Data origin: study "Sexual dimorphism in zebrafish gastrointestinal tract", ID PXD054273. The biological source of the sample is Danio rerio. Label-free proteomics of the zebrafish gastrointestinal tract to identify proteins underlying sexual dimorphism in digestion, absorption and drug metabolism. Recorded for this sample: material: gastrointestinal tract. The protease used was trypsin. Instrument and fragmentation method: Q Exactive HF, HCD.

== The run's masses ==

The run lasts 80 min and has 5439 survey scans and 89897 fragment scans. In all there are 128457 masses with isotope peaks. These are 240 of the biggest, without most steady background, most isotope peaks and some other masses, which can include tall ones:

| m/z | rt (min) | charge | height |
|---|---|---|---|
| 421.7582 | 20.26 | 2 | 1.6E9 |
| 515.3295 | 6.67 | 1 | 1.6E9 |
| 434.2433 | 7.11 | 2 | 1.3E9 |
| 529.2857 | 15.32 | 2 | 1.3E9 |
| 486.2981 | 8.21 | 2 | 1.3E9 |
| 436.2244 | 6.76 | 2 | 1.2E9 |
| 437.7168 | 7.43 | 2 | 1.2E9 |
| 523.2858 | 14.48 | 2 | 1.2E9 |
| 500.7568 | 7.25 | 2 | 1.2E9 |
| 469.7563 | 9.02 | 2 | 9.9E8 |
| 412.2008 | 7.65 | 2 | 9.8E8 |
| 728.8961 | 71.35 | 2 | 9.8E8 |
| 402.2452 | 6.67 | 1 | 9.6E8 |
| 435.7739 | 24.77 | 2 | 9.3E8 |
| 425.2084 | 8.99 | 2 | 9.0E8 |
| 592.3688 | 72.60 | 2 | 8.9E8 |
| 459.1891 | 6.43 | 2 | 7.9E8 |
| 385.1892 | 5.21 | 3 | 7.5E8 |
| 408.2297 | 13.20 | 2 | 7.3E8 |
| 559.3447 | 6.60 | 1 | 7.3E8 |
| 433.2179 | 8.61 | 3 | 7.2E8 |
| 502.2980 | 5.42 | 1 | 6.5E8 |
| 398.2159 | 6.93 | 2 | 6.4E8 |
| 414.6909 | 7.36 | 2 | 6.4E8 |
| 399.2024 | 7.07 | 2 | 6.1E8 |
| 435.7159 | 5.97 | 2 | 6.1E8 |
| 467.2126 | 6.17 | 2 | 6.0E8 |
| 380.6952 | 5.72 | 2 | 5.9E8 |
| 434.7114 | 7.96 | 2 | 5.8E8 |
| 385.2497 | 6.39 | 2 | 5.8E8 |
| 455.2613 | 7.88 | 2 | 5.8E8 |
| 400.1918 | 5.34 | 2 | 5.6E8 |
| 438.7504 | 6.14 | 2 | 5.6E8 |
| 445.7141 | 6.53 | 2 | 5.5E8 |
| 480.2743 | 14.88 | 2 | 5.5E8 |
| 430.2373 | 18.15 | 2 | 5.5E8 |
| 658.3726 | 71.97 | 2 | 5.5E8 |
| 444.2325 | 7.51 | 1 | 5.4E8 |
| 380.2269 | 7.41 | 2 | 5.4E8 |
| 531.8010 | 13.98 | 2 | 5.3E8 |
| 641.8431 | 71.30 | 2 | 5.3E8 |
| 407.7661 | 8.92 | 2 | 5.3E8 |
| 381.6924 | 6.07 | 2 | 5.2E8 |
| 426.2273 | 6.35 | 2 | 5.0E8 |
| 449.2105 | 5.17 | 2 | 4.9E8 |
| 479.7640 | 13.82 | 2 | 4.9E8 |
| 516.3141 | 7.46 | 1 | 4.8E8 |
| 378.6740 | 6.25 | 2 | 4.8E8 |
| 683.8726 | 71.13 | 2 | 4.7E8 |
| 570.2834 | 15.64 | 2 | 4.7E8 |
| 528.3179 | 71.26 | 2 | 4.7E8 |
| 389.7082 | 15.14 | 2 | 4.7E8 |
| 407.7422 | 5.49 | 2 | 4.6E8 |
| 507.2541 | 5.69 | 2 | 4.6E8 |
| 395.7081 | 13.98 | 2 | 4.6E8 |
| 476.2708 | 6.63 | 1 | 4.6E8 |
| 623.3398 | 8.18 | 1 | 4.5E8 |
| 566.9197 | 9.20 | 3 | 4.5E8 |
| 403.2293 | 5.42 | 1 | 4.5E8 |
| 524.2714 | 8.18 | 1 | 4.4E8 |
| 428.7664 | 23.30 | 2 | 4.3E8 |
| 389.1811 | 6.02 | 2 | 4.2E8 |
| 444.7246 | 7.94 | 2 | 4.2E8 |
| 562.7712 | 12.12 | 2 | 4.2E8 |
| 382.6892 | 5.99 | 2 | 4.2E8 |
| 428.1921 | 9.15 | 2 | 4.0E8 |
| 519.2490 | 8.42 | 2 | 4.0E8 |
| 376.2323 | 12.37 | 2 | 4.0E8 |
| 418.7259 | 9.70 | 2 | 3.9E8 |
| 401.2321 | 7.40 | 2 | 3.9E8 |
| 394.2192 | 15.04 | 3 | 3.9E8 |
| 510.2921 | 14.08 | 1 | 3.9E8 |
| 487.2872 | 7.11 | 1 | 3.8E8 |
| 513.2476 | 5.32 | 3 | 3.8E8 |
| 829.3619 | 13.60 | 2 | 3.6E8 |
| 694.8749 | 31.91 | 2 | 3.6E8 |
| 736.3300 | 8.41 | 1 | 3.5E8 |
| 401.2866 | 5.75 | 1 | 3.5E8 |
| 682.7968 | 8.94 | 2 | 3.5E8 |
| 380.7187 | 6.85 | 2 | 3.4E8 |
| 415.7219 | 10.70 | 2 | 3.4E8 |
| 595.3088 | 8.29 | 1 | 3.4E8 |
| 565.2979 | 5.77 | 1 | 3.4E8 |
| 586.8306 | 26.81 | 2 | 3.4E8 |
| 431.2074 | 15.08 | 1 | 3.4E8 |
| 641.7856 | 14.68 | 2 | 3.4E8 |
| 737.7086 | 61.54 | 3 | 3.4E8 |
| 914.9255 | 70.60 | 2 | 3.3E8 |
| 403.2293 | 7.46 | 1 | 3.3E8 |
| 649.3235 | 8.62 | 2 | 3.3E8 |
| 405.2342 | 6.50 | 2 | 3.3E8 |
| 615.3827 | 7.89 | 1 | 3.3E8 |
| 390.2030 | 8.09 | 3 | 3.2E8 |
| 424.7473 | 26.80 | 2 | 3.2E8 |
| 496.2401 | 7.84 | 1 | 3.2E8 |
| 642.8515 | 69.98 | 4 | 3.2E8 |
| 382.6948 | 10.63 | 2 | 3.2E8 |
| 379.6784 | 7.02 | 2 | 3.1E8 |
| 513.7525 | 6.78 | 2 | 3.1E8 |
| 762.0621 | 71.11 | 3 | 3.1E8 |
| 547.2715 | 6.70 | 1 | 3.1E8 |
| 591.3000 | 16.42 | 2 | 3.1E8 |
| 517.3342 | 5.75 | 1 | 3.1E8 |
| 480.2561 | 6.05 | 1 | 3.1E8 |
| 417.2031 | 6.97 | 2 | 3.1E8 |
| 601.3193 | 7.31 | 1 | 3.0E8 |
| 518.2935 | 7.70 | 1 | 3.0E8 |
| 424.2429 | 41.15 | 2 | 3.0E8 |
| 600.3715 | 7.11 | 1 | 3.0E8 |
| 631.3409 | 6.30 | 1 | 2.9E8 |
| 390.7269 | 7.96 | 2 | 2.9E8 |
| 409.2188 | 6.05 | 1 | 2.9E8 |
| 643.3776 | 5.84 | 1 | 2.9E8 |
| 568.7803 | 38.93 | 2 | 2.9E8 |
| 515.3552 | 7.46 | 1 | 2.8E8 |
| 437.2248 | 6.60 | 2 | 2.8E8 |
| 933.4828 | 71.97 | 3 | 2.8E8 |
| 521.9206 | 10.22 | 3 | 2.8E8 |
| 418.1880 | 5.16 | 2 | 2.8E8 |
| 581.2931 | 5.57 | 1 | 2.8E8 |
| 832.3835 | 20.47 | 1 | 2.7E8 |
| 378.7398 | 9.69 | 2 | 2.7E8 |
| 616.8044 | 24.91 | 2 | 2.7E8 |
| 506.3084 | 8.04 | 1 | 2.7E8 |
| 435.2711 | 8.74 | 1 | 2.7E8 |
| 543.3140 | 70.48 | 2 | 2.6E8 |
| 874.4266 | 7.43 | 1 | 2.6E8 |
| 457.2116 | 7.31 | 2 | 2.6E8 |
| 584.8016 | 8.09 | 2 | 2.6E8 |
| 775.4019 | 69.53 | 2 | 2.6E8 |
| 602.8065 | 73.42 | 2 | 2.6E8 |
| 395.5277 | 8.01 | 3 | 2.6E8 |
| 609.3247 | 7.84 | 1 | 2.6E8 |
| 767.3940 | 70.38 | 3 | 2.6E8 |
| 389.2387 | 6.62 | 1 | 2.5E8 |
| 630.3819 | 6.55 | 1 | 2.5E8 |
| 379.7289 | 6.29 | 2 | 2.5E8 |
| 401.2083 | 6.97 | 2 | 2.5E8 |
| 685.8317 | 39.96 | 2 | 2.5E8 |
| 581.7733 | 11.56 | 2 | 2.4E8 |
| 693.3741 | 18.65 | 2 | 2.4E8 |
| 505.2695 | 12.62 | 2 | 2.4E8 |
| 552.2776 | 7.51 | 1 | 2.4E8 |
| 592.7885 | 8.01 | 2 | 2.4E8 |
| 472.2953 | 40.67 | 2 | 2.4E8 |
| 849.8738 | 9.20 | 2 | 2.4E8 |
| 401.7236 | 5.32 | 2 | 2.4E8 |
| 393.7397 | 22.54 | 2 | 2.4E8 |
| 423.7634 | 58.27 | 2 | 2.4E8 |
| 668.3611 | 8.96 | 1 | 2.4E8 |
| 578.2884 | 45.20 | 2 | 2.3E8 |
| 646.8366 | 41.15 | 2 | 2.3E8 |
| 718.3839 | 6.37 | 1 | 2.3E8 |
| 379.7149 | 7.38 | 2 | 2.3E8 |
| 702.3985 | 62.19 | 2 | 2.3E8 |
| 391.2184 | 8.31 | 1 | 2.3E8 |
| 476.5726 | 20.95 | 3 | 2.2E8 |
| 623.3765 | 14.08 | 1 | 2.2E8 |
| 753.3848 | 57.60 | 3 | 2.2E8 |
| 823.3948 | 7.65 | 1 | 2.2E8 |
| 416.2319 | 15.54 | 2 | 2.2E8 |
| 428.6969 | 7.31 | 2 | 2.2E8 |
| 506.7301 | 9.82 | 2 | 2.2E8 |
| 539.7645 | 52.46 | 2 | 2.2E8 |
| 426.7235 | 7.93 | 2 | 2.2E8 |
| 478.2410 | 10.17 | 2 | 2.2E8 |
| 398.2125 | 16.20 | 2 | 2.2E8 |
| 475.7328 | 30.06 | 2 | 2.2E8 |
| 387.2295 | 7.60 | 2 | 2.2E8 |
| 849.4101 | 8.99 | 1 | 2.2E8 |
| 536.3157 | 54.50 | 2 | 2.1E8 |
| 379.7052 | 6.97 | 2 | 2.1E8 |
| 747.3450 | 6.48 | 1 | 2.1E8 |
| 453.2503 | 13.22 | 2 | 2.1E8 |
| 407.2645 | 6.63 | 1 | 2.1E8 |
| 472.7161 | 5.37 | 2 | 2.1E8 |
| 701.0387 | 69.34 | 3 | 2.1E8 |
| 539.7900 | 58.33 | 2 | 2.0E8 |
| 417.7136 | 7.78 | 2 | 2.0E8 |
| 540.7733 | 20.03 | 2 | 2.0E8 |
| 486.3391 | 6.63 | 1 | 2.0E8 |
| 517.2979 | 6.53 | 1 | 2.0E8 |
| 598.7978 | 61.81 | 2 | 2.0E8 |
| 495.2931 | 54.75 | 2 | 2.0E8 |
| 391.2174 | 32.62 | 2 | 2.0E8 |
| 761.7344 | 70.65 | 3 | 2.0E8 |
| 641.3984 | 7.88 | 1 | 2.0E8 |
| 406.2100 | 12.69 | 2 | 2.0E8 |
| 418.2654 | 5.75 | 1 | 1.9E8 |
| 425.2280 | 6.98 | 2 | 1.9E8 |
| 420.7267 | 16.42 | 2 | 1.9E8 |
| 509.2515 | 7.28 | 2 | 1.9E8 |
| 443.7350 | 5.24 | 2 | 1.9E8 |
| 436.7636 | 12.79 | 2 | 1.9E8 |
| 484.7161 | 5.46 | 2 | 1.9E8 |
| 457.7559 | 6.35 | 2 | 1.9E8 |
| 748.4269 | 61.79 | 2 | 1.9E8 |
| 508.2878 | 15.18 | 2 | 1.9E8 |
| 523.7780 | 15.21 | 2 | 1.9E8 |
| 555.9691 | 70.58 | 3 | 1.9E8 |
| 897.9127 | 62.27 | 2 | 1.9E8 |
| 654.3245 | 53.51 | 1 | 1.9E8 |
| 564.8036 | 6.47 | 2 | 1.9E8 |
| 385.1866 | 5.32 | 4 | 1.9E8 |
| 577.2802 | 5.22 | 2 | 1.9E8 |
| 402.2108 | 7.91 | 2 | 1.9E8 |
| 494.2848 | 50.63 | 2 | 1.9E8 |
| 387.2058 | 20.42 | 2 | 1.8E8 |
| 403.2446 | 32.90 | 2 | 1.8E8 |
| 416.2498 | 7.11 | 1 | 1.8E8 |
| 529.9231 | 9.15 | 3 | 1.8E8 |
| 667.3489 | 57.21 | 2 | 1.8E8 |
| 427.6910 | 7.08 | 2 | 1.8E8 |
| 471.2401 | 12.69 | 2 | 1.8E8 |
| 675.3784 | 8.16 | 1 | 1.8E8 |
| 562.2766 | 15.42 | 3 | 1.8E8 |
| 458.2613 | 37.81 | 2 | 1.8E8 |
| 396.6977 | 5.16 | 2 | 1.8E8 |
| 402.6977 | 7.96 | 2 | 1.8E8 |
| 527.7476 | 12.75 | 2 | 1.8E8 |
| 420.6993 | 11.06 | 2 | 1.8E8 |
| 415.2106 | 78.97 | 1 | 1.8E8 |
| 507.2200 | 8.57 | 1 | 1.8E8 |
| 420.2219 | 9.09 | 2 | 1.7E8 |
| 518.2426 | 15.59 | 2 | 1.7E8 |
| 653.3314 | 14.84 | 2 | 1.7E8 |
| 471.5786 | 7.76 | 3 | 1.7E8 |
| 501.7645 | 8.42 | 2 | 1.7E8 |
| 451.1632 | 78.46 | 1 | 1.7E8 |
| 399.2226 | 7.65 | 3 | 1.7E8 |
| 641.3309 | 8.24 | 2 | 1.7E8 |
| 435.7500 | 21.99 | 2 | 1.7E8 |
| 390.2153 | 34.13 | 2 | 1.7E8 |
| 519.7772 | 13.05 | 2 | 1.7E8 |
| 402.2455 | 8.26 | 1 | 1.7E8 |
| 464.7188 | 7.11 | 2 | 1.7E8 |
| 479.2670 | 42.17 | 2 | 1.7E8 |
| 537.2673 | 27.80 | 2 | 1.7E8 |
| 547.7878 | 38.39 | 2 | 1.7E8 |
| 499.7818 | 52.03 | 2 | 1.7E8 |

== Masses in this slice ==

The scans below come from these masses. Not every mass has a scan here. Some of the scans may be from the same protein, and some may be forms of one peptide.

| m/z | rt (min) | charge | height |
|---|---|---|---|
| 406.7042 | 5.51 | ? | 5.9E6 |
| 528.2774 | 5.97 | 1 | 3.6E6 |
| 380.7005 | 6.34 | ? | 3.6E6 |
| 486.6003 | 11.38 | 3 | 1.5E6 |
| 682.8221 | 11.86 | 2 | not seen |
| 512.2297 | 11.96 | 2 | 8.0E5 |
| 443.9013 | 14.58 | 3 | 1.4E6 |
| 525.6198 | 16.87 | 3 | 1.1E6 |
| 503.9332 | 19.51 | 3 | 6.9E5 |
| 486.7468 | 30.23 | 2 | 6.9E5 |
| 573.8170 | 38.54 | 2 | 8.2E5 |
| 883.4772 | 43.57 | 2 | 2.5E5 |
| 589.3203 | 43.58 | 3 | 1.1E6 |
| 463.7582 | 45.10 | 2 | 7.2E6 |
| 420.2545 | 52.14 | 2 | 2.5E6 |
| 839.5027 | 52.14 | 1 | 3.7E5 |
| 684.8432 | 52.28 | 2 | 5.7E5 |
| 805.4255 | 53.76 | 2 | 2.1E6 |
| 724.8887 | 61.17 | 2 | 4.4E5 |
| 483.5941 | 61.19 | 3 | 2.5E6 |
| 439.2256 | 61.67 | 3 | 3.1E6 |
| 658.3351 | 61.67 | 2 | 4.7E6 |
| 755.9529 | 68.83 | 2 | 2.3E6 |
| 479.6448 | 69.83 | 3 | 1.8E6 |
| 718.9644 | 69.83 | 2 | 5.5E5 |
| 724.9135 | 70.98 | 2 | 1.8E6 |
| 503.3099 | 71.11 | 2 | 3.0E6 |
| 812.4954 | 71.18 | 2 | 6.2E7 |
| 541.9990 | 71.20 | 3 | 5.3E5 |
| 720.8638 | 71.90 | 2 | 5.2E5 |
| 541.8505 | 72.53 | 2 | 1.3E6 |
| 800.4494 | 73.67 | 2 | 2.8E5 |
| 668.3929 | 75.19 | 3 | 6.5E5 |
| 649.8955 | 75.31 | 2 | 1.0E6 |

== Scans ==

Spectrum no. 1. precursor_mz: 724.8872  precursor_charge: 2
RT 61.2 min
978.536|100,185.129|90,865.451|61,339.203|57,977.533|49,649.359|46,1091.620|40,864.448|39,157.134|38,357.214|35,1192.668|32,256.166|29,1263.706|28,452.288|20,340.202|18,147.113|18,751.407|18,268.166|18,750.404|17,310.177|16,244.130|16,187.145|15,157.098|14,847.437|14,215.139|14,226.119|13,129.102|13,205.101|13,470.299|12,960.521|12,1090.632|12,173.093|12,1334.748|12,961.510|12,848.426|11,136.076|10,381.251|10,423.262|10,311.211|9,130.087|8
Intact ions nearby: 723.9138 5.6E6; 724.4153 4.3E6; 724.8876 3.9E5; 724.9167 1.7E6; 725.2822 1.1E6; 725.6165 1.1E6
Best candidate: LFEHIRPFFDK
Assignment confidence: low
Fragment annotation: {"129.102": "y1-18", "130.087": "y1-17", "147.113": "y1", "244.130": "y2-18"}
Apparently also in the isolation window: IAATILNTPELYK (2+), giving b2 185.129, b3 256.166, y2 310.177, b4 357.214, y3 423.262, b5 470.299, y5 649.359, y6 750.404, y7 864.448, y8 977.533

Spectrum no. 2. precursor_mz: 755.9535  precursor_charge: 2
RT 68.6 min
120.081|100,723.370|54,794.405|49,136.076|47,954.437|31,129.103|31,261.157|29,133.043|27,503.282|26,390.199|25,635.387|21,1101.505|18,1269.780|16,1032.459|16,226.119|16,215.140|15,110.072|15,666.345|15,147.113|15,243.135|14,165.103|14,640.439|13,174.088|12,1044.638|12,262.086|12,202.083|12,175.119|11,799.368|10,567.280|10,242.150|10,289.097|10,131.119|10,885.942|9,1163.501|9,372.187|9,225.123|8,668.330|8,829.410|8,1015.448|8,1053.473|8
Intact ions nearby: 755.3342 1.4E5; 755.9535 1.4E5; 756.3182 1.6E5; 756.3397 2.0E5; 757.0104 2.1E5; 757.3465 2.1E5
Best candidate: LQPQYLQPLVAIK
Assignment confidence: medium
Fragment annotation: {"129.103": "y1-18", "136.076": "Imm-Y", "147.113": "y1", "225.123": "b2-17", "242.150": "b2", "635.387": "y11(2+)", "640.439": "y6", "1044.638": "y9", "1269.780": "y11"}

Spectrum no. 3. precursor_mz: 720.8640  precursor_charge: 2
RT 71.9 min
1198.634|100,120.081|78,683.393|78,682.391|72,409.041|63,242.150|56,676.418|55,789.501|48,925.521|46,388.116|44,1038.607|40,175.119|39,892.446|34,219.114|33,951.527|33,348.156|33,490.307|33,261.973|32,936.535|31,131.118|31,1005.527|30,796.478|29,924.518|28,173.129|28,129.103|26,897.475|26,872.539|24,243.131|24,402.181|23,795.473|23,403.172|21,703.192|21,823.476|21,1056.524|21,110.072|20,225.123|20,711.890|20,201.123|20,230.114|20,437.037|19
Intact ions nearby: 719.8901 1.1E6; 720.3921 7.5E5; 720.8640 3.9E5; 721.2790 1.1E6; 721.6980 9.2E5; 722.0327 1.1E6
Best candidate: EEM[+15.9949]VM[+15.9949]LGALLFR
Assignment confidence: fairly high
Fragment annotation: {"120.081": "Imm-F", "175.119": "y1", "242.150": "LGA internal", "388.116": "b3-18", "676.418": "y6", "789.501": "y7", "872.539": "y8-64", "936.535": "y8"}

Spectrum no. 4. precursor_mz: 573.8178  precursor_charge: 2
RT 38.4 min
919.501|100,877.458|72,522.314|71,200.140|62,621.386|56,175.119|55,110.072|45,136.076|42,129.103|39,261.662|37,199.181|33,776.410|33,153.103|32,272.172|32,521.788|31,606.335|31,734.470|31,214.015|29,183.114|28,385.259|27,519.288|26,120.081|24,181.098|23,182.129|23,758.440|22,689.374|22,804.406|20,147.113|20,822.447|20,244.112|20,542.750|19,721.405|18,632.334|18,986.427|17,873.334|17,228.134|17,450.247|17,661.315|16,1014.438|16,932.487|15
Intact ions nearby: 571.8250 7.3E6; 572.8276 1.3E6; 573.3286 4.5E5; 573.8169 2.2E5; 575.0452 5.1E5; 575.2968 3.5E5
Best candidate: QVPTLTGQFR
Assignment confidence: high
Fragment annotation: {"120.081": "Imm-F", "175.119": "y1", "200.140": "a2", "228.134": "b2", "450.247": "y3", "721.405": "y6", "822.447": "y7", "919.501": "y8"}

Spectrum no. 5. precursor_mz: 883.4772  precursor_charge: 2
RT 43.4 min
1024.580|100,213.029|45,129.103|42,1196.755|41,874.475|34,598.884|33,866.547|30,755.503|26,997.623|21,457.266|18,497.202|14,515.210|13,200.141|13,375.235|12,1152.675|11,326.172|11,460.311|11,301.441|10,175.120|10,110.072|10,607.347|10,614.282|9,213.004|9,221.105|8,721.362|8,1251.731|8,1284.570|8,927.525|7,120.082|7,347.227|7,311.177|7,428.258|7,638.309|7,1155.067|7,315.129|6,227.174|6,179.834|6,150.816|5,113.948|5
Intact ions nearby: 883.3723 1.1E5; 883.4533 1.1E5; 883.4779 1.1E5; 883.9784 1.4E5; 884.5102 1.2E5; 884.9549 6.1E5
Best candidate: EAGQEVKPGGPLIDLSR
Assignment confidence: fairly high
Fragment annotation: {"175.120": "y1", "315.129": "GQE internal", "375.235": "y3", "497.202": "b5-18", "515.210": "b5", "614.282": "b6", "874.475": "prec-18(2+)", "927.525": "y9", "1024.580": "y10", "1152.675": "y11", "1251.731": "y12"}

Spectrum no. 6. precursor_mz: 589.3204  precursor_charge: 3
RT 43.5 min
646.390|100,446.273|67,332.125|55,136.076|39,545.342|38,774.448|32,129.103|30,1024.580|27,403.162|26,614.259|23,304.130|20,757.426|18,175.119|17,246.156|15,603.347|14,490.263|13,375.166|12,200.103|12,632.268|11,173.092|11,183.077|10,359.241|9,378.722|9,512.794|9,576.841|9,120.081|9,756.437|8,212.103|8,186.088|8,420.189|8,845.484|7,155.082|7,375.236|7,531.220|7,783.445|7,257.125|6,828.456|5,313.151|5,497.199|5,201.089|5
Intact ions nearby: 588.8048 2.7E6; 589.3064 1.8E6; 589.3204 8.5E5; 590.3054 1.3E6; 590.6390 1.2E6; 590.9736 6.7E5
The same neutral mass as scan 5, at another charge and at about the same time. The peaks in common include scan 5's y1, y3 and y10.
Best candidate: EAGQEVKPGGPLIDLSR
Assignment confidence: fairly high
Fragment annotation: {"173.092": "a2", "175.119": "y1", "183.077": "b2-18", "201.089": "b2", "375.236": "y3", "490.263": "y4", "497.199": "b5-18", "512.794": "y10(2+)", "576.841": "y11(2+)", "603.347": "y5", "783.445": "y15(2+)", "1024.580": "y10"}

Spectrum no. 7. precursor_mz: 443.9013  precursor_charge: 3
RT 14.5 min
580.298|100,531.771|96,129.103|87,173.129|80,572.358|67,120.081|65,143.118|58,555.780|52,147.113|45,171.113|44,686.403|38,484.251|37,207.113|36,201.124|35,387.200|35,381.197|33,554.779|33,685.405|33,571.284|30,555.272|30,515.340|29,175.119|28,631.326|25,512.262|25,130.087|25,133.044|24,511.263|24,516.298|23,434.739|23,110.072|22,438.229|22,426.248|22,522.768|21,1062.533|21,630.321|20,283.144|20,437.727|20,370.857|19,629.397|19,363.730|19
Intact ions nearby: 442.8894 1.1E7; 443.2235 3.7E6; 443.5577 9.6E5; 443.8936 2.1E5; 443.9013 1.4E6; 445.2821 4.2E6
Best candidate: VAPPGLSHSPRPD
Assignment confidence: fairly high
Fragment annotation: {"110.072": "Imm-H", "143.118": "a2", "171.113": "b2", "387.200": "y3", "438.229": "prec-17(3+)", "484.251": "y4", "522.768": "y10-18(2+)", "531.771": "y10(2+)", "571.284": "y5", "580.298": "y11(2+)", "1062.533": "y10"}

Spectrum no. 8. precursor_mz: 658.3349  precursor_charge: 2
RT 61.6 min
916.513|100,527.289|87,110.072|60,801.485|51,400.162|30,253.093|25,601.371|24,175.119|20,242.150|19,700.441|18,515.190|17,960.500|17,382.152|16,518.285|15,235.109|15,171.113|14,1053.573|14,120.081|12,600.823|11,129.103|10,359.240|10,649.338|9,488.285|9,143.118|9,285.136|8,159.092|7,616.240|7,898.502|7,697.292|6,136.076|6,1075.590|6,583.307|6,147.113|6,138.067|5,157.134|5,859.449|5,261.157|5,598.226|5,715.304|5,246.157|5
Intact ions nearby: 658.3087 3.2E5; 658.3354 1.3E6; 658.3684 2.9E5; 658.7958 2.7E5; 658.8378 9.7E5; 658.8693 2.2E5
Best candidate: DFHDTVLELAR
Assignment confidence: high
Fragment annotation: {"110.072": "Imm-H", "120.081": "Imm-F", "175.119": "y1", "235.109": "a2", "246.157": "y2", "253.093": "HD internal", "285.136": "FH internal", "359.240": "y3", "382.152": "b3-18", "400.162": "b3", "488.285": "y4", "515.190": "b4", "518.285": "y9-18(2+)", "527.289": "y9(2+)", "598.226": "b5-18", "600.823": "y10(2+)", "601.371": "y5", "616.240": "b5", "649.338": "prec-18(2+)", "697.292": "b6-18", "700.441": "y6", "715.304": "b6", "801.485": "y7", "898.502": "y8-18", "916.513": "y8", "1053.573": "y9"}

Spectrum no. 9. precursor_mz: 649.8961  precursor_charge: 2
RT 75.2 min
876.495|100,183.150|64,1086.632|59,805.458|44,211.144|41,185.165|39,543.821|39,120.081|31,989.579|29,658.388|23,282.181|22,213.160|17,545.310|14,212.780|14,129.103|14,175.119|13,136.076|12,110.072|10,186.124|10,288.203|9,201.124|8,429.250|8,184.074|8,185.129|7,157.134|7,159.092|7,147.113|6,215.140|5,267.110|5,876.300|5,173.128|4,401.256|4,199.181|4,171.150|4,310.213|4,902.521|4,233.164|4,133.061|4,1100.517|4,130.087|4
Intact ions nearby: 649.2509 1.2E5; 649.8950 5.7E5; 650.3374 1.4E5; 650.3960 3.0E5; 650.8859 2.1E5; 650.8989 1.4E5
Best candidate: VLPLAFLQELR
Assignment confidence: high
Fragment annotation: {"120.081": "Imm-F", "157.134": "LA-28 internal", "175.119": "y1", "183.150": "LP-28 internal", "185.129": "LA internal", "185.165": "a2", "211.144": "LP internal", "213.160": "b2", "282.181": "PLA internal", "288.203": "y2", "310.213": "b3", "429.250": "PLAF internal", "543.821": "y9(2+)", "545.310": "y4", "658.388": "y5", "805.458": "y6", "876.495": "y7", "989.579": "y8", "1086.632": "y9"}

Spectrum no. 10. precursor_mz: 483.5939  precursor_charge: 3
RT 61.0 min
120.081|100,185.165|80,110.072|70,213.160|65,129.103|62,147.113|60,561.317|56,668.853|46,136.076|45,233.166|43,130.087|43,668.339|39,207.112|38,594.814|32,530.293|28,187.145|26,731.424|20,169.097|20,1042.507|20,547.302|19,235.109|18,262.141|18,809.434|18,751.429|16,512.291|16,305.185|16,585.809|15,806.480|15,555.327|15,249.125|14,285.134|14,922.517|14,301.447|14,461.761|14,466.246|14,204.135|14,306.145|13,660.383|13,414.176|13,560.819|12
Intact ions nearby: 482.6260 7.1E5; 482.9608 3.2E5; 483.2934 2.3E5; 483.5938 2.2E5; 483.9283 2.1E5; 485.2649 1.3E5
Best candidate: LFEHIRPFFDK
Assignment confidence: high
Fragment annotation: {"110.072": "Imm-H", "120.081": "Imm-F", "129.103": "y1-18", "130.087": "y1-17", "147.113": "y1", "233.166": "a2", "262.141": "y2", "414.176": "FEH internal", "461.761": "y7(2+)", "530.293": "y8(2+)", "585.809": "b9-17(2+)", "594.814": "y9(2+)", "809.434": "y6", "922.517": "y7"}

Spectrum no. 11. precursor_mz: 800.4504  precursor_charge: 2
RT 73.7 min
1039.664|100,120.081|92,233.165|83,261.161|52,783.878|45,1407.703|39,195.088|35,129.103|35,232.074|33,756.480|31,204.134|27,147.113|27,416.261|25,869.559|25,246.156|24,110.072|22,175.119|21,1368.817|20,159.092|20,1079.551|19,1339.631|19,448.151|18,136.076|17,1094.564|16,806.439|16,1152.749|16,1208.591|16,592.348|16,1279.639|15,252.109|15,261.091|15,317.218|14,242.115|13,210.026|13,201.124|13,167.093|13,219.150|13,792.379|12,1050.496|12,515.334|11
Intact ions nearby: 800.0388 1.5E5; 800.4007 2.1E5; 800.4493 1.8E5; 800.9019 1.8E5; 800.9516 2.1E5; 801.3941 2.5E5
Best candidate: AC[+57.0215]TDIGLIQLVLQR
Assignment confidence: high
Fragment annotation: {"175.119": "y1", "232.074": "b2", "416.261": "y3", "448.151": "b4", "515.334": "y4", "756.480": "y6", "869.559": "y7", "1039.664": "y9", "1152.749": "y10", "1368.817": "y12"}

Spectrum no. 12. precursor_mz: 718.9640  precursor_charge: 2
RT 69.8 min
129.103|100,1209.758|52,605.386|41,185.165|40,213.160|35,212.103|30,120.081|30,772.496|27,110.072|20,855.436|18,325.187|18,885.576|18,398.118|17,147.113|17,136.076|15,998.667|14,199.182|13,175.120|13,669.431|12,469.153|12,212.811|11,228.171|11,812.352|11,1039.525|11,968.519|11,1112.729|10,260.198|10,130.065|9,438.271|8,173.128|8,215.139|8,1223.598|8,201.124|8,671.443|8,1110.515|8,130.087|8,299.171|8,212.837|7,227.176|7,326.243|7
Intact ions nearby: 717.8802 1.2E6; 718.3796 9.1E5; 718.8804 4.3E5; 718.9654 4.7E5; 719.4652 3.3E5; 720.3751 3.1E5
Best candidate: VKPNLLTLNAILK
Assignment confidence: high
Fragment annotation: {"129.103": "y1-18", "130.087": "y1-17", "147.113": "y1", "228.171": "b2", "260.198": "y2", "299.171": "LNA internal", "325.187": "PNL internal", "438.271": "PNLL internal", "605.386": "y11(2+)", "669.431": "y12(2+)", "671.443": "y6", "772.496": "y7", "885.576": "y8", "998.667": "y9", "1209.758": "y11"}

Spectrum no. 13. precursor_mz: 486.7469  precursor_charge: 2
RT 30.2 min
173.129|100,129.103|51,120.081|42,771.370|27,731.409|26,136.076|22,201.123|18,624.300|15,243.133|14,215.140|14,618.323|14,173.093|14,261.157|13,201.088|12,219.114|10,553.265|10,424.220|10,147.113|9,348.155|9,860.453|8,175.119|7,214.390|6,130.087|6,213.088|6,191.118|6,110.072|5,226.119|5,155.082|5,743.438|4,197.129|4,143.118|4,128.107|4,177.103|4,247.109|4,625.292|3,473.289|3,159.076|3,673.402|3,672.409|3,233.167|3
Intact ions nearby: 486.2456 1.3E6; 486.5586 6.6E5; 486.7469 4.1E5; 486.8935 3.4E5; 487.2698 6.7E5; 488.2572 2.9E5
Best candidate: SIFAEYNK picked at isotope +1
Assignment confidence: high
Fragment annotation: {"120.081": "Imm-F", "129.103": "y1-18", "130.087": "y1-17", "136.076": "Imm-Y", "147.113": "y1", "173.093": "AE-28 internal", "173.129": "a2", "191.118": "FA-28 internal", "201.088": "AE internal", "201.123": "b2", "219.114": "FA internal", "261.157": "y2", "348.155": "FAE internal", "424.220": "y3", "553.265": "y4", "624.300": "y5", "771.370": "y6"}

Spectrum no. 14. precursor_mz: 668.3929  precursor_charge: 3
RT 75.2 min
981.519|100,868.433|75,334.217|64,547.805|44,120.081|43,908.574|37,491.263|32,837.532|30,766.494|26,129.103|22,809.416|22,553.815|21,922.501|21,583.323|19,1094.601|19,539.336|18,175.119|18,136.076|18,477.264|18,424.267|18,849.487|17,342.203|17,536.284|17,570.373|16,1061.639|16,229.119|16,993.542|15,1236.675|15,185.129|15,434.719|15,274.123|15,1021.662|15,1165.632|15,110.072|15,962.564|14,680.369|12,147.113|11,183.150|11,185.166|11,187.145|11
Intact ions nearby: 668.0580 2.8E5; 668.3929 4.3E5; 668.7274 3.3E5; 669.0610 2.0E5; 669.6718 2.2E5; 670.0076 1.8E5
Best candidate: ADVHIFNALLAAVPAVRPK picked at isotope +1
Assignment confidence: high
Fragment annotation: {"110.072": "Imm-H", "120.081": "Imm-F", "129.103": "y1-18", "147.113": "y1", "185.129": "AL internal", "334.217": "y6(2+)", "424.267": "PAVR internal", "434.719": "b8(2+)", "491.263": "b9(2+)", "536.284": "b5", "547.805": "b10(2+)", "570.373": "y5", "583.323": "b11(2+)", "766.494": "y7", "837.532": "y8", "868.433": "b8", "908.574": "y9", "981.519": "b9", "1021.662": "y10", "1094.601": "b10", "1165.632": "b11", "1236.675": "b12"}

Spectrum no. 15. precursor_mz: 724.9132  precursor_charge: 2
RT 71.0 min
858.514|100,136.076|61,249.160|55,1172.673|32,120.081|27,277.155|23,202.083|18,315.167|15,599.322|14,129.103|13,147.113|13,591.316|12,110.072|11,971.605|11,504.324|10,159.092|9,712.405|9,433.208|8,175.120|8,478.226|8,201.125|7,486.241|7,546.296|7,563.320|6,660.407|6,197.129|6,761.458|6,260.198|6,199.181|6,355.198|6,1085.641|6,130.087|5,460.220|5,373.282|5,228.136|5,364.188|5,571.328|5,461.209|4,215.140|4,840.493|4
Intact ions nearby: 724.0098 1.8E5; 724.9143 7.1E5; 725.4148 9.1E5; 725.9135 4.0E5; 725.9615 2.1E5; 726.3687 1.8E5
Best candidate: YLSNLPTGVMLLK
Assignment confidence: high
Fragment annotation: {"129.103": "y1-18", "130.087": "y1-17", "136.076": "Imm-Y", "147.113": "y1", "201.125": "LS internal", "202.083": "SN internal", "228.136": "NL internal", "249.160": "a2", "260.198": "y2", "277.155": "b2", "315.167": "LSN internal", "355.198": "PTGV internal", "364.188": "b3", "373.282": "y3", "460.220": "b4-18", "461.209": "b4-17", "478.226": "b4", "486.241": "PTGVM internal", "504.324": "y4", "563.320": "a5", "591.316": "b5", "599.322": "PTGVML internal", "660.407": "y6", "761.458": "y7", "840.493": "y8-18", "858.514": "y8", "971.605": "y9", "1085.641": "y10", "1172.673": "y11"}

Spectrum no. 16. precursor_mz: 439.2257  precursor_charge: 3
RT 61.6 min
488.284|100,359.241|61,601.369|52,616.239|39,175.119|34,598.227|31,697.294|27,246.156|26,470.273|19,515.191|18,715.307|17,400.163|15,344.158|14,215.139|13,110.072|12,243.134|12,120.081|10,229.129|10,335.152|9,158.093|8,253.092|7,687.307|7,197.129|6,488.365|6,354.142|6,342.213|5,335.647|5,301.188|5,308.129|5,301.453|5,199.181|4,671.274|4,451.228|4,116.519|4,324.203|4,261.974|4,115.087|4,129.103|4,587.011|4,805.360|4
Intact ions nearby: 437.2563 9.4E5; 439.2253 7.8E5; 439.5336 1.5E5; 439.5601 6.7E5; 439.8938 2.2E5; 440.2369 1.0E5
Same neutral mass as scan 8, in a different charge state and at about the same time. Recurring here: that scan's b4, b5, b6, y1, y2, y3, y4 and y5.
Best candidate: DFHDTVLELAR
Assignment confidence: high
Fragment annotation: {"110.072": "Imm-H", "120.081": "Imm-F", "158.093": "y1-17", "175.119": "y1", "215.139": "LE-28 internal", "229.129": "y2-17", "243.134": "LE internal", "246.156": "y2", "253.092": "HD internal", "301.188": "y5(2+)", "342.213": "y3-17", "354.142": "HDT internal", "359.241": "y3", "400.163": "b3", "470.273": "y4-18", "488.284": "y4", "515.191": "b4", "598.227": "b5-18", "601.369": "y5", "616.239": "b5", "687.307": "a6", "697.294": "b6-18", "715.307": "b6"}

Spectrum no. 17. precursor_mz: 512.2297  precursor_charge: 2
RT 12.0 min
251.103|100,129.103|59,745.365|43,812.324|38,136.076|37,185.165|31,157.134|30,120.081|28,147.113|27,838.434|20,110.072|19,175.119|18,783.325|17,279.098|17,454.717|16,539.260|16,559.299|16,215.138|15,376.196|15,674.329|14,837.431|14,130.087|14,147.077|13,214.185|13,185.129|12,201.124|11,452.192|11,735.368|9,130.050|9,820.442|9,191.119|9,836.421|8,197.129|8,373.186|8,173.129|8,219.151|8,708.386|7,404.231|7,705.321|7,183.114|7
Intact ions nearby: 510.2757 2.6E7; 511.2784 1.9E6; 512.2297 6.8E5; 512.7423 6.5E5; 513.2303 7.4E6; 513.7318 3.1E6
Best candidate: DYADHQFK
Assignment confidence: high
Fragment annotation: {"110.072": "Imm-H", "120.081": "Imm-F", "129.103": "y1-18", "130.087": "y1-17", "136.076": "Imm-Y", "147.113": "y1", "251.103": "a2", "279.098": "b2", "373.186": "y6(2+)", "404.231": "y3-18", "452.192": "ADHQ internal", "454.717": "y7(2+)", "559.299": "y4", "674.329": "y5", "745.365": "y6"}

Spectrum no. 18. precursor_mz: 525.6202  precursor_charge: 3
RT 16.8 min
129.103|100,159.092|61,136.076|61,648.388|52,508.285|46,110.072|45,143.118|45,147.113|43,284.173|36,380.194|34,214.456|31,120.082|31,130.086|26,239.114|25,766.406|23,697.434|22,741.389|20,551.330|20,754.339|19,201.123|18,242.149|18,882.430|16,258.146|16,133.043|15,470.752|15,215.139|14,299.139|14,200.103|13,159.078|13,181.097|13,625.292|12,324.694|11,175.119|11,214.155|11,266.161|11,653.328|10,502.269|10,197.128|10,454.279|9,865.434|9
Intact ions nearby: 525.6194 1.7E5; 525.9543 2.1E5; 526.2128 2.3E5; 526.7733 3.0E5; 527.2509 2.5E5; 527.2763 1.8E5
Best candidate: LKGEQGQWPPHAVK
Assignment confidence: fairly high
Fragment annotation: {"110.072": "Imm-H", "129.103": "y1-18", "130.086": "y1-17", "147.113": "y1", "159.092": "Imm-W", "324.694": "y6(2+)", "454.279": "y4", "551.330": "y5", "648.388": "y6", "741.389": "b7"}

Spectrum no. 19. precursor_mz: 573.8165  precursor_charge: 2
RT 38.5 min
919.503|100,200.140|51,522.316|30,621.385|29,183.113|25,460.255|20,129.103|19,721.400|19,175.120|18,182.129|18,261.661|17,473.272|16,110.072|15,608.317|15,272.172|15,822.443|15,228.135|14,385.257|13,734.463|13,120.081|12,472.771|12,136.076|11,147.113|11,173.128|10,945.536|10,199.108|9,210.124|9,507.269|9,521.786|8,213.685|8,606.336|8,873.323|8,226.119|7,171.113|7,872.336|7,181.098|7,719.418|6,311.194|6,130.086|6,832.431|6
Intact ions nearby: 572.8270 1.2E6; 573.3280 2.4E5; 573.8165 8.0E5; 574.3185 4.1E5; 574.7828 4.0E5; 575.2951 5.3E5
Same precursor as scan 4 and at about the same time. Recurring here: scan 4's b2, y1, y6, y7 and y8.
Best candidate: QVPTLTGQFR
Assignment confidence: high
Fragment annotation: {"120.081": "Imm-F", "171.113": "PT-28 internal", "175.120": "y1", "181.098": "PT-18 internal", "199.108": "PT internal", "200.140": "a2", "210.124": "b2-18", "228.135": "b2", "460.255": "y8(2+)", "507.269": "y4", "608.317": "y5", "721.400": "y6", "822.443": "y7", "919.503": "y8"}

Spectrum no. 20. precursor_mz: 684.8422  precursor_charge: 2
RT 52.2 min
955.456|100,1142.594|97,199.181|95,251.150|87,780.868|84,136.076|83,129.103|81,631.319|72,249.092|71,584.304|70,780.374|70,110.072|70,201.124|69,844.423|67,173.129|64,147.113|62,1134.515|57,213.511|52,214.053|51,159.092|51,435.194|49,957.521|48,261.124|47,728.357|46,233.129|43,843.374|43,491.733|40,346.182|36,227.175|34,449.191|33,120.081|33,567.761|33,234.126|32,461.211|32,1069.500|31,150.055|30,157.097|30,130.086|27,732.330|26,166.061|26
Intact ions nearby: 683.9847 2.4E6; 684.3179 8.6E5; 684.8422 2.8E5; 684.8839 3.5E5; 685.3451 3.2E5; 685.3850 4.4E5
Best candidate: SLVNPSFDSQFK
Assignment confidence: fairly high
Fragment annotation: {"120.081": "Imm-F", "129.103": "y1-18", "130.086": "y1-17", "147.113": "y1", "173.129": "a2", "201.124": "b2", "728.357": "b7-17", "843.374": "b8-17", "955.456": "y8", "1069.500": "y9"}

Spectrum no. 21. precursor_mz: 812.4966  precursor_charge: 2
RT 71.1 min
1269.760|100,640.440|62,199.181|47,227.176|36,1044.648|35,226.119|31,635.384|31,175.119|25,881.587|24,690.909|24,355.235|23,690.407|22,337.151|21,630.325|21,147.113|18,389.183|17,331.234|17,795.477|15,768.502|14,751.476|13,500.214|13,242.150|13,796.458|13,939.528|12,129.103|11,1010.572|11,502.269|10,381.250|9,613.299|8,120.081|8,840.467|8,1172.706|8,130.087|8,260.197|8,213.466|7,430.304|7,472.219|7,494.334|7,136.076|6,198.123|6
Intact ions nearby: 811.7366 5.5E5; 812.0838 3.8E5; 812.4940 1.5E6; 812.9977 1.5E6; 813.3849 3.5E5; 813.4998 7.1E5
Best candidate: LLQPQYLQPLVAIK
Assignment confidence: high
Fragment annotation: {"129.103": "y1-18", "130.087": "y1-17", "136.076": "Imm-Y", "147.113": "y1", "198.123": "QP-28 internal", "199.181": "a2", "226.119": "QP internal", "227.176": "b2", "242.150": "LQ internal", "260.197": "y2", "331.234": "y3", "355.235": "b3", "381.250": "PLVA internal", "389.183": "PQY internal", "430.304": "y4", "494.334": "PLVAI internal", "502.269": "PQYL internal", "630.325": "PQYLQ internal", "635.384": "y11(2+)", "640.440": "y6", "751.476": "y7-17", "768.502": "y7", "881.587": "y8", "1044.648": "y9", "1172.706": "y10", "1269.760": "y11"}

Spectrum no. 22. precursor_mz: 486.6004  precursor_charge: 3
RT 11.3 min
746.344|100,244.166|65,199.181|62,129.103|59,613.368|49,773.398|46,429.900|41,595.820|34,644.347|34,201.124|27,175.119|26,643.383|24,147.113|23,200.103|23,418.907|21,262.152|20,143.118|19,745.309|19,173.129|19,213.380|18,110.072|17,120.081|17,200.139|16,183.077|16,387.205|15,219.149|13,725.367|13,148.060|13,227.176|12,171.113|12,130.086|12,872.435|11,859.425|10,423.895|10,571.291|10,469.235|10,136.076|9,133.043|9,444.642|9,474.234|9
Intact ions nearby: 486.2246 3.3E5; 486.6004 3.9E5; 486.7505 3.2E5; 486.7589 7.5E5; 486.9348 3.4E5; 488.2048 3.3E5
Relative to scan 7, this peptide measures about 128.10 Da heavier. Shared peaks include that scan's b2. Shifted by that mass, divided by the ion's charge: scan 7's y10(2+) to 595.820 (y11(2+) here), y11(2+) to 644.347 (y12(2+) here).
Best candidate: VAPPGLSHSPRPDK
Assignment confidence: low
Fragment annotation: {"110.072": "Imm-H", "129.103": "y1-18", "130.086": "y1-17", "143.118": "a2", "147.113": "y1", "171.113": "b2", "429.900": "y12(3+)", "595.820": "y11(2+)", "644.347": "y12(2+)"}

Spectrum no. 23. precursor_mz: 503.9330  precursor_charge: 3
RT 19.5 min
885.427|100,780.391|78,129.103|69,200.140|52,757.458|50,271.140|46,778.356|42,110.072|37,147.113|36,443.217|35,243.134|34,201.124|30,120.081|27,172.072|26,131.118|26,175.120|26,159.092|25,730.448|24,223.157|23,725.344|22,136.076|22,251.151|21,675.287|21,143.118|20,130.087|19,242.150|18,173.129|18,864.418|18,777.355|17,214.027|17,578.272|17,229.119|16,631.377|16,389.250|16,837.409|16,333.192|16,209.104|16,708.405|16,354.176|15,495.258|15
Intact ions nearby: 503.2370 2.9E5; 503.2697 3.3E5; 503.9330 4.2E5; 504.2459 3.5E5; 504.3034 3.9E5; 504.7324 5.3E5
Best candidate: LQGNVIPIH[+57.0215]C[+57.0215]SSK
Assignment confidence: low
Fragment annotation: {"110.072": "Imm-H", "129.103": "y1-18", "130.087": "y1-17", "147.113": "y1", "242.150": "b2", "271.140": "GNV internal", "443.217": "y7(2+)", "495.258": "b5-17", "675.287": "y5", "885.427": "y7"}

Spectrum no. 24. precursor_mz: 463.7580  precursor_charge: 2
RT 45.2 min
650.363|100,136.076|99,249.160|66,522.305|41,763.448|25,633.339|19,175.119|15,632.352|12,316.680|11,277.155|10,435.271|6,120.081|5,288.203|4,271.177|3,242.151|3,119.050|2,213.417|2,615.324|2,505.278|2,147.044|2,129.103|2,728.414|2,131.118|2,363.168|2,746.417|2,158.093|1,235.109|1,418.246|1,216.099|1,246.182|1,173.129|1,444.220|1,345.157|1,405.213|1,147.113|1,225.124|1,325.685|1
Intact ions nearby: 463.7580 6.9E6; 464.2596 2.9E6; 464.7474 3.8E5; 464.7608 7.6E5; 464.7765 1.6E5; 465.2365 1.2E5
Best candidate: YLQSFLR
Assignment confidence: low
Not ruled out: YLQSFIR - low
The sequence fits with Ile and with Leu.
Fragment annotation for the first candidate: {"120.081": "Imm-F", "136.076": "Imm-Y", "158.093": "y1-17", "175.119": "y1", "216.099": "QS internal", "235.109": "SF internal", "242.151": "LQ internal", "249.160": "a2", "271.177": "y2-17", "277.155": "b2", "288.203": "y2", "316.680": "y5-18(2+)", "325.685": "y5(2+)", "345.157": "QSF-18 internal", "363.168": "QSF internal", "405.213": "b3", "418.246": "y3-17", "435.271": "y3", "505.278": "y4-17", "522.305": "y4", "632.352": "y5-18", "633.339": "y5-17", "650.363": "y5", "746.417": "y6-17", "763.448": "y6"}

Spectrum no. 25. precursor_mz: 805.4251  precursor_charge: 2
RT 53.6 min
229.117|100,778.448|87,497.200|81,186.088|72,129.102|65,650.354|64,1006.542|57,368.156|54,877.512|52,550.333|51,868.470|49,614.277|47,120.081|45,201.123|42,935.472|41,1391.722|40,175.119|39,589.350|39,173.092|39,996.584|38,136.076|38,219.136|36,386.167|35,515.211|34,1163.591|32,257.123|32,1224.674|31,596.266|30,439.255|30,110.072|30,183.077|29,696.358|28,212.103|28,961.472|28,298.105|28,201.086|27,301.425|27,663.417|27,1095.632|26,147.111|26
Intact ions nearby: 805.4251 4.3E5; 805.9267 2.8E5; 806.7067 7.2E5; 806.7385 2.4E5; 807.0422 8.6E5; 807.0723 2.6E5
Compared with scan 6, the neutral mass is about 156.10 Da lighter. Shared peaks include that scan's b2. Moved by the same mass: scan 6's y3 to 219.136 (y2 here), y10 to 868.470 (y9 here).
Best candidate: EAGQEVKPGGPLIDLS
Assignment confidence: fairly high
Fragment annotation: {"173.092": "a2", "183.077": "b2-18", "186.088": "GQ internal", "201.086": "b2", "201.123": "y2-18", "212.103": "PGG internal", "219.136": "y2", "229.117": "EV internal", "257.123": "AGQ internal", "368.156": "b4-18", "386.167": "b4", "439.255": "PLID internal", "497.200": "b5-18", "515.211": "b5", "596.266": "b6-18", "614.277": "b6", "696.358": "b14(2+)", "868.470": "y9", "935.472": "b10-18", "996.584": "y10", "1095.632": "y11", "1163.591": "b12", "1224.674": "y12", "1391.722": "b14"}

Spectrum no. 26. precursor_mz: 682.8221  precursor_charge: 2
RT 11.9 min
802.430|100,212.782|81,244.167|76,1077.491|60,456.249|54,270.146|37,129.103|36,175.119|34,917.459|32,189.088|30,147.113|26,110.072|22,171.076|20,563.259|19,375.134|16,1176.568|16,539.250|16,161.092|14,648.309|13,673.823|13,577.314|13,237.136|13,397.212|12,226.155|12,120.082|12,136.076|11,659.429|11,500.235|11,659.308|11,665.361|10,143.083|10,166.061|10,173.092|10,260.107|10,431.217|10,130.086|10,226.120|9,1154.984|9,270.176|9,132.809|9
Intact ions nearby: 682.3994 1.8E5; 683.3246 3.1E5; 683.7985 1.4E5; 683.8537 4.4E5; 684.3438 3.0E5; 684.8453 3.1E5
Best candidate: STVC[+57.0215]DPQTETVK
Assignment confidence: high
Fragment annotation: {"129.103": "y1-18", "130.086": "y1-17", "147.113": "y1", "161.092": "a2", "171.076": "b2-18", "189.088": "b2", "226.120": "PQ internal", "260.107": "VC[+57.0215] internal", "270.146": "b3-18", "375.134": "VC[+57.0215]D internal", "431.217": "TETV internal", "539.250": "y9(2+)", "577.314": "y5", "673.823": "prec-18(2+)", "802.430": "y7", "917.459": "y8", "1077.491": "y9", "1176.568": "y10"}

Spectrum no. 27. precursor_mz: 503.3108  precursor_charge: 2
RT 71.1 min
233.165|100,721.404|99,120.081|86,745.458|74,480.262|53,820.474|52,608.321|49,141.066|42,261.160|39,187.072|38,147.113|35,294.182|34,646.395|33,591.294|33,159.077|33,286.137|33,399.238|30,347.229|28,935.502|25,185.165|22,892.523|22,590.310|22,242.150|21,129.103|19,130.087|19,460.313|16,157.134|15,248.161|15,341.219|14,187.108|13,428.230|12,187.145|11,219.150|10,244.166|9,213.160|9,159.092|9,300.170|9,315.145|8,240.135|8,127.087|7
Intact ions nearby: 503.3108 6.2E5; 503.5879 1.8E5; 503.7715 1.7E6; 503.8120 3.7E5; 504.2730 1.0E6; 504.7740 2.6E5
Best candidate: LFVWIVTK
Assignment confidence: high
Fragment annotation: {"120.081": "Imm-F", "129.103": "y1-18", "130.087": "y1-17", "147.113": "y1", "159.092": "Imm-W", "233.165": "a2", "248.161": "y2", "261.160": "b2", "347.229": "y3", "399.238": "VWI internal", "460.313": "y4", "646.395": "y5", "745.458": "y6", "892.523": "y7"}
Apparently also in the isolation window: ADVLQWFK (2+), giving b2 187.072, y2 294.182, y3 480.262, y4 608.321, y5 721.404, y6 820.474, y7 935.502

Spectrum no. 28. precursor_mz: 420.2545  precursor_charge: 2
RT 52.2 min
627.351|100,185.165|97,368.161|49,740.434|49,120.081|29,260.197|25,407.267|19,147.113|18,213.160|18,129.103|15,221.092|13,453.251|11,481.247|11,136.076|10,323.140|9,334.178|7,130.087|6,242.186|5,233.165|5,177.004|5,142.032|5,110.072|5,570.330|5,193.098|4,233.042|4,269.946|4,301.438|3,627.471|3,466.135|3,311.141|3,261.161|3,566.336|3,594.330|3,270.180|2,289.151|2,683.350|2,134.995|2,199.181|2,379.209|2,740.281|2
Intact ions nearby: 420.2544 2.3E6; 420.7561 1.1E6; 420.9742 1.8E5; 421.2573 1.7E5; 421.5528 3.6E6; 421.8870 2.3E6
Best candidate: VLGYFLK
Assignment confidence: high
Fragment annotation: {"120.081": "Imm-F", "129.103": "y1-18", "130.087": "y1-17", "136.076": "Imm-Y", "147.113": "y1", "185.165": "a2", "193.098": "GY-28 internal", "213.160": "b2", "221.092": "GY internal", "233.165": "FL-28 internal", "242.186": "a3", "260.197": "y2", "261.161": "FL internal", "270.180": "b3", "311.141": "YF internal", "334.178": "LGY internal", "368.161": "GYF internal", "407.267": "y3", "481.247": "LGYF internal", "570.330": "y4", "627.351": "y5", "740.434": "y6"}

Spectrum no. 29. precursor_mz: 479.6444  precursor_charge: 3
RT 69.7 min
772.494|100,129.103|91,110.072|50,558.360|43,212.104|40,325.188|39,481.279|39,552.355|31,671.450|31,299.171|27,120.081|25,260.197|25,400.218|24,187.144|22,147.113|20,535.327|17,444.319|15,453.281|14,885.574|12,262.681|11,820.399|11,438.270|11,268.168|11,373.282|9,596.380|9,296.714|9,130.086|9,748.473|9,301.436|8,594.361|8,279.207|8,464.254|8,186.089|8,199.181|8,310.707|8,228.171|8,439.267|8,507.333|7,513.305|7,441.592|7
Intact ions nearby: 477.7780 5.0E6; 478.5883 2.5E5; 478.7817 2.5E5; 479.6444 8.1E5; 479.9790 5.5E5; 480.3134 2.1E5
The same neutral mass as scan 12, at another charge and at about the same time. Shared peaks include that scan's b2, y1, y2, y6, y7 and y8.
Best candidate: VKPNLLTLNAILK
Assignment confidence: high
Fragment annotation: {"129.103": "y1-18", "130.086": "y1-17", "147.113": "y1", "186.089": "NA internal", "187.144": "y3(2+)", "212.104": "PN internal", "228.171": "b2", "260.197": "y2", "268.168": "b5-17(2+)", "299.171": "LNA internal", "325.188": "PNL internal", "373.282": "y3", "400.218": "TLNA internal", "438.270": "PNLL internal", "439.267": "b4", "444.319": "y4", "453.281": "KPNL internal", "535.327": "b5-17", "552.355": "b5", "558.360": "y5", "596.380": "y11-18(2+)", "671.450": "y6", "748.473": "b7-18", "772.494": "y7", "885.574": "y8"}

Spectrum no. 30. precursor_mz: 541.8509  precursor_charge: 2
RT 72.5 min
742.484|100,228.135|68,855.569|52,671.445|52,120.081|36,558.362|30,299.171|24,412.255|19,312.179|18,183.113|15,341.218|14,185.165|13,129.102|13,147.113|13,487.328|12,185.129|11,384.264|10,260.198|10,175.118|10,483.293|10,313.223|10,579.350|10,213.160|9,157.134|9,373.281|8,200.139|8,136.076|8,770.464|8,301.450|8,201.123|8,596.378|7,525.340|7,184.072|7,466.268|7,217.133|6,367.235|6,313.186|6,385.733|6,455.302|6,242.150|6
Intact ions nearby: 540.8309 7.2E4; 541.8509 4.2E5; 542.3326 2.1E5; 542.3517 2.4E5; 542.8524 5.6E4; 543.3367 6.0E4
Best candidate: AGVLALANLLK
Assignment confidence: high
Fragment annotation: {"129.102": "y1-18", "147.113": "y1", "157.134": "LA-28 internal", "185.129": "LA internal", "185.165": "VL-28 internal", "200.139": "a3", "213.160": "VL internal", "228.135": "b3", "260.198": "y2", "299.171": "LAN internal", "313.223": "a4", "341.218": "b4", "373.281": "y3", "384.264": "a5", "412.255": "b5", "487.328": "y4", "525.340": "b6", "558.362": "y5", "596.378": "b7", "671.445": "y6", "742.484": "y7", "855.569": "y8"}

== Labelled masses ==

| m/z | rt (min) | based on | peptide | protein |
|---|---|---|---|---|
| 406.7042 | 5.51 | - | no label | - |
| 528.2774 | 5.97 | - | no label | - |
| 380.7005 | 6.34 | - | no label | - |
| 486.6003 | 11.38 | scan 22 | VAPPGLSHSPRPDK (uncertain) | atp1b1a, if the peptide is right |
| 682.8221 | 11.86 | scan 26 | STVC[+57.0215]DPQTETVK | myo7ba |
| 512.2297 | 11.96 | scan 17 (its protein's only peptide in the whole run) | DYADHQFK | cyp2n13 (rests on one peptide) |
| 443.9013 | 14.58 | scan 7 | VAPPGLSHSPRPD | atp1b1a |
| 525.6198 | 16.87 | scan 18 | LKGEQGQWPPHAVK | lrba |
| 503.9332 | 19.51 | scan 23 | LQGNVIPIH[+57.0215]C[+57.0215]SSK (only a guess) | atp1b1a, if the peptide is right |
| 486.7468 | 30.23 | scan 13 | SIFAEYNK picked at isotope +1 | myo7ba |
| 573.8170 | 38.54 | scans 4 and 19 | QVPTLTGQFR | myo7ba |
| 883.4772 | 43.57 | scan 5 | EAGQEVKPGGPLIDLSR | cyp8b1.1 |
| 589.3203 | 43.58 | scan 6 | EAGQEVKPGGPLIDLSR | cyp8b1.1 |
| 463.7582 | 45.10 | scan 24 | YLQSFLR (I or L uncertain) | myo7ba |
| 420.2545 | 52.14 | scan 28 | VLGYFLK | lrba |
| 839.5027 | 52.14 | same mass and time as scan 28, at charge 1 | VLGYFLK | lrba |
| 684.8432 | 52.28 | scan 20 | SLVNPSFDSQFK | sacs2 |
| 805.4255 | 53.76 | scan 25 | EAGQEVKPGGPLIDLS | cyp8b1.1 |
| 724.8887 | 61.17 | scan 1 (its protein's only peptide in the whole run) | LFEHIRPFFDK (uncertain) | exoc3l2b, if the peptide is right (rests on one peptide) |
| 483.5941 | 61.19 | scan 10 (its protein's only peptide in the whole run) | LFEHIRPFFDK | exoc3l2b (rests on one peptide) |
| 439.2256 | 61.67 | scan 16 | DFHDTVLELAR | myo7ba |
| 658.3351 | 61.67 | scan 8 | DFHDTVLELAR | myo7ba |
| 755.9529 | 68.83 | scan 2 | LQPQYLQPLVAIK (uncertain) | atp1b1a, if the peptide is right |
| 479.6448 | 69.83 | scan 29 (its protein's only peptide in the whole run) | VKPNLLTLNAILK | ptcd3 (rests on one peptide) |
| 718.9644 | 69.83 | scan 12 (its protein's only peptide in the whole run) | VKPNLLTLNAILK | ptcd3 (rests on one peptide) |
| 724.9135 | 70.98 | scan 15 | YLSNLPTGVMLLK | lrba |
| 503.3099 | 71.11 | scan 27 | LFVWIVTK | myo7ba |
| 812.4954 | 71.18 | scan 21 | LLQPQYLQPLVAIK | atp1b1a |
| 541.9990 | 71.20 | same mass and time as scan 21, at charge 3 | LLQPQYLQPLVAIK | atp1b1a |
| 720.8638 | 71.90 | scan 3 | EEM[+15.9949]VM[+15.9949]LGALLFR | myo7ba |
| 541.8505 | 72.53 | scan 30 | AGVLALANLLK | rtraf |
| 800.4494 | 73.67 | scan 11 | AC[+57.0215]TDIGLIQLVLQR | lrba |
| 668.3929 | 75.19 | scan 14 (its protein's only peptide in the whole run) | ADVHIFNALLAAVPAVRPK picked at isotope +1 | ptcd3 (rests on one peptide) |
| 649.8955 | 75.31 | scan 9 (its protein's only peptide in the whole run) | VLPLAFLQELR | tha1 (rests on one peptide) |

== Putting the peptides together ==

- Scans 3, 4, 8, 13, 16, 19, 24, 26 and 27: 7 peptides of Unconventional myosin-VIIb isoform X1 (myo7ba, A0AB32TRG3). These scans cover residues 400-407, 620-629, 705-716, 743-753, 1265-1271, 2037-2048 and 2085-2092 of its 2220 residues.
- Scans 5, 6 and 25: 2 peptides of 7-alpha-hydroxycholest-4-en-3-one 12-alpha-hydroxylase (cyp8b1.1, Q6AZW0). These scans cover residues 327-343 of its 510 residues.
- Scans 7 and 21: 2 peptides of Sodium/potassium-transporting ATPase subunit beta (atp1b1a, Q6NYH5). These scans cover residues 71-83 and 250-263 of its 306 residues. Scans 2, 22 and 23 may belong here too.
- Scans 11, 15, 18 and 28: 4 peptides of Neurobeachin (lrba, A0A8M3AI36). These scans cover residues 99-112, 148-161, 526-538 and 714-720 of its 2866 residues.
- Scans 12, 14 and 29: 2 peptides of Small ribosomal subunit protein mS39 (ptcd3, Q32LU7). These scans cover residues 283-301 and 321-333 of its 667 residues.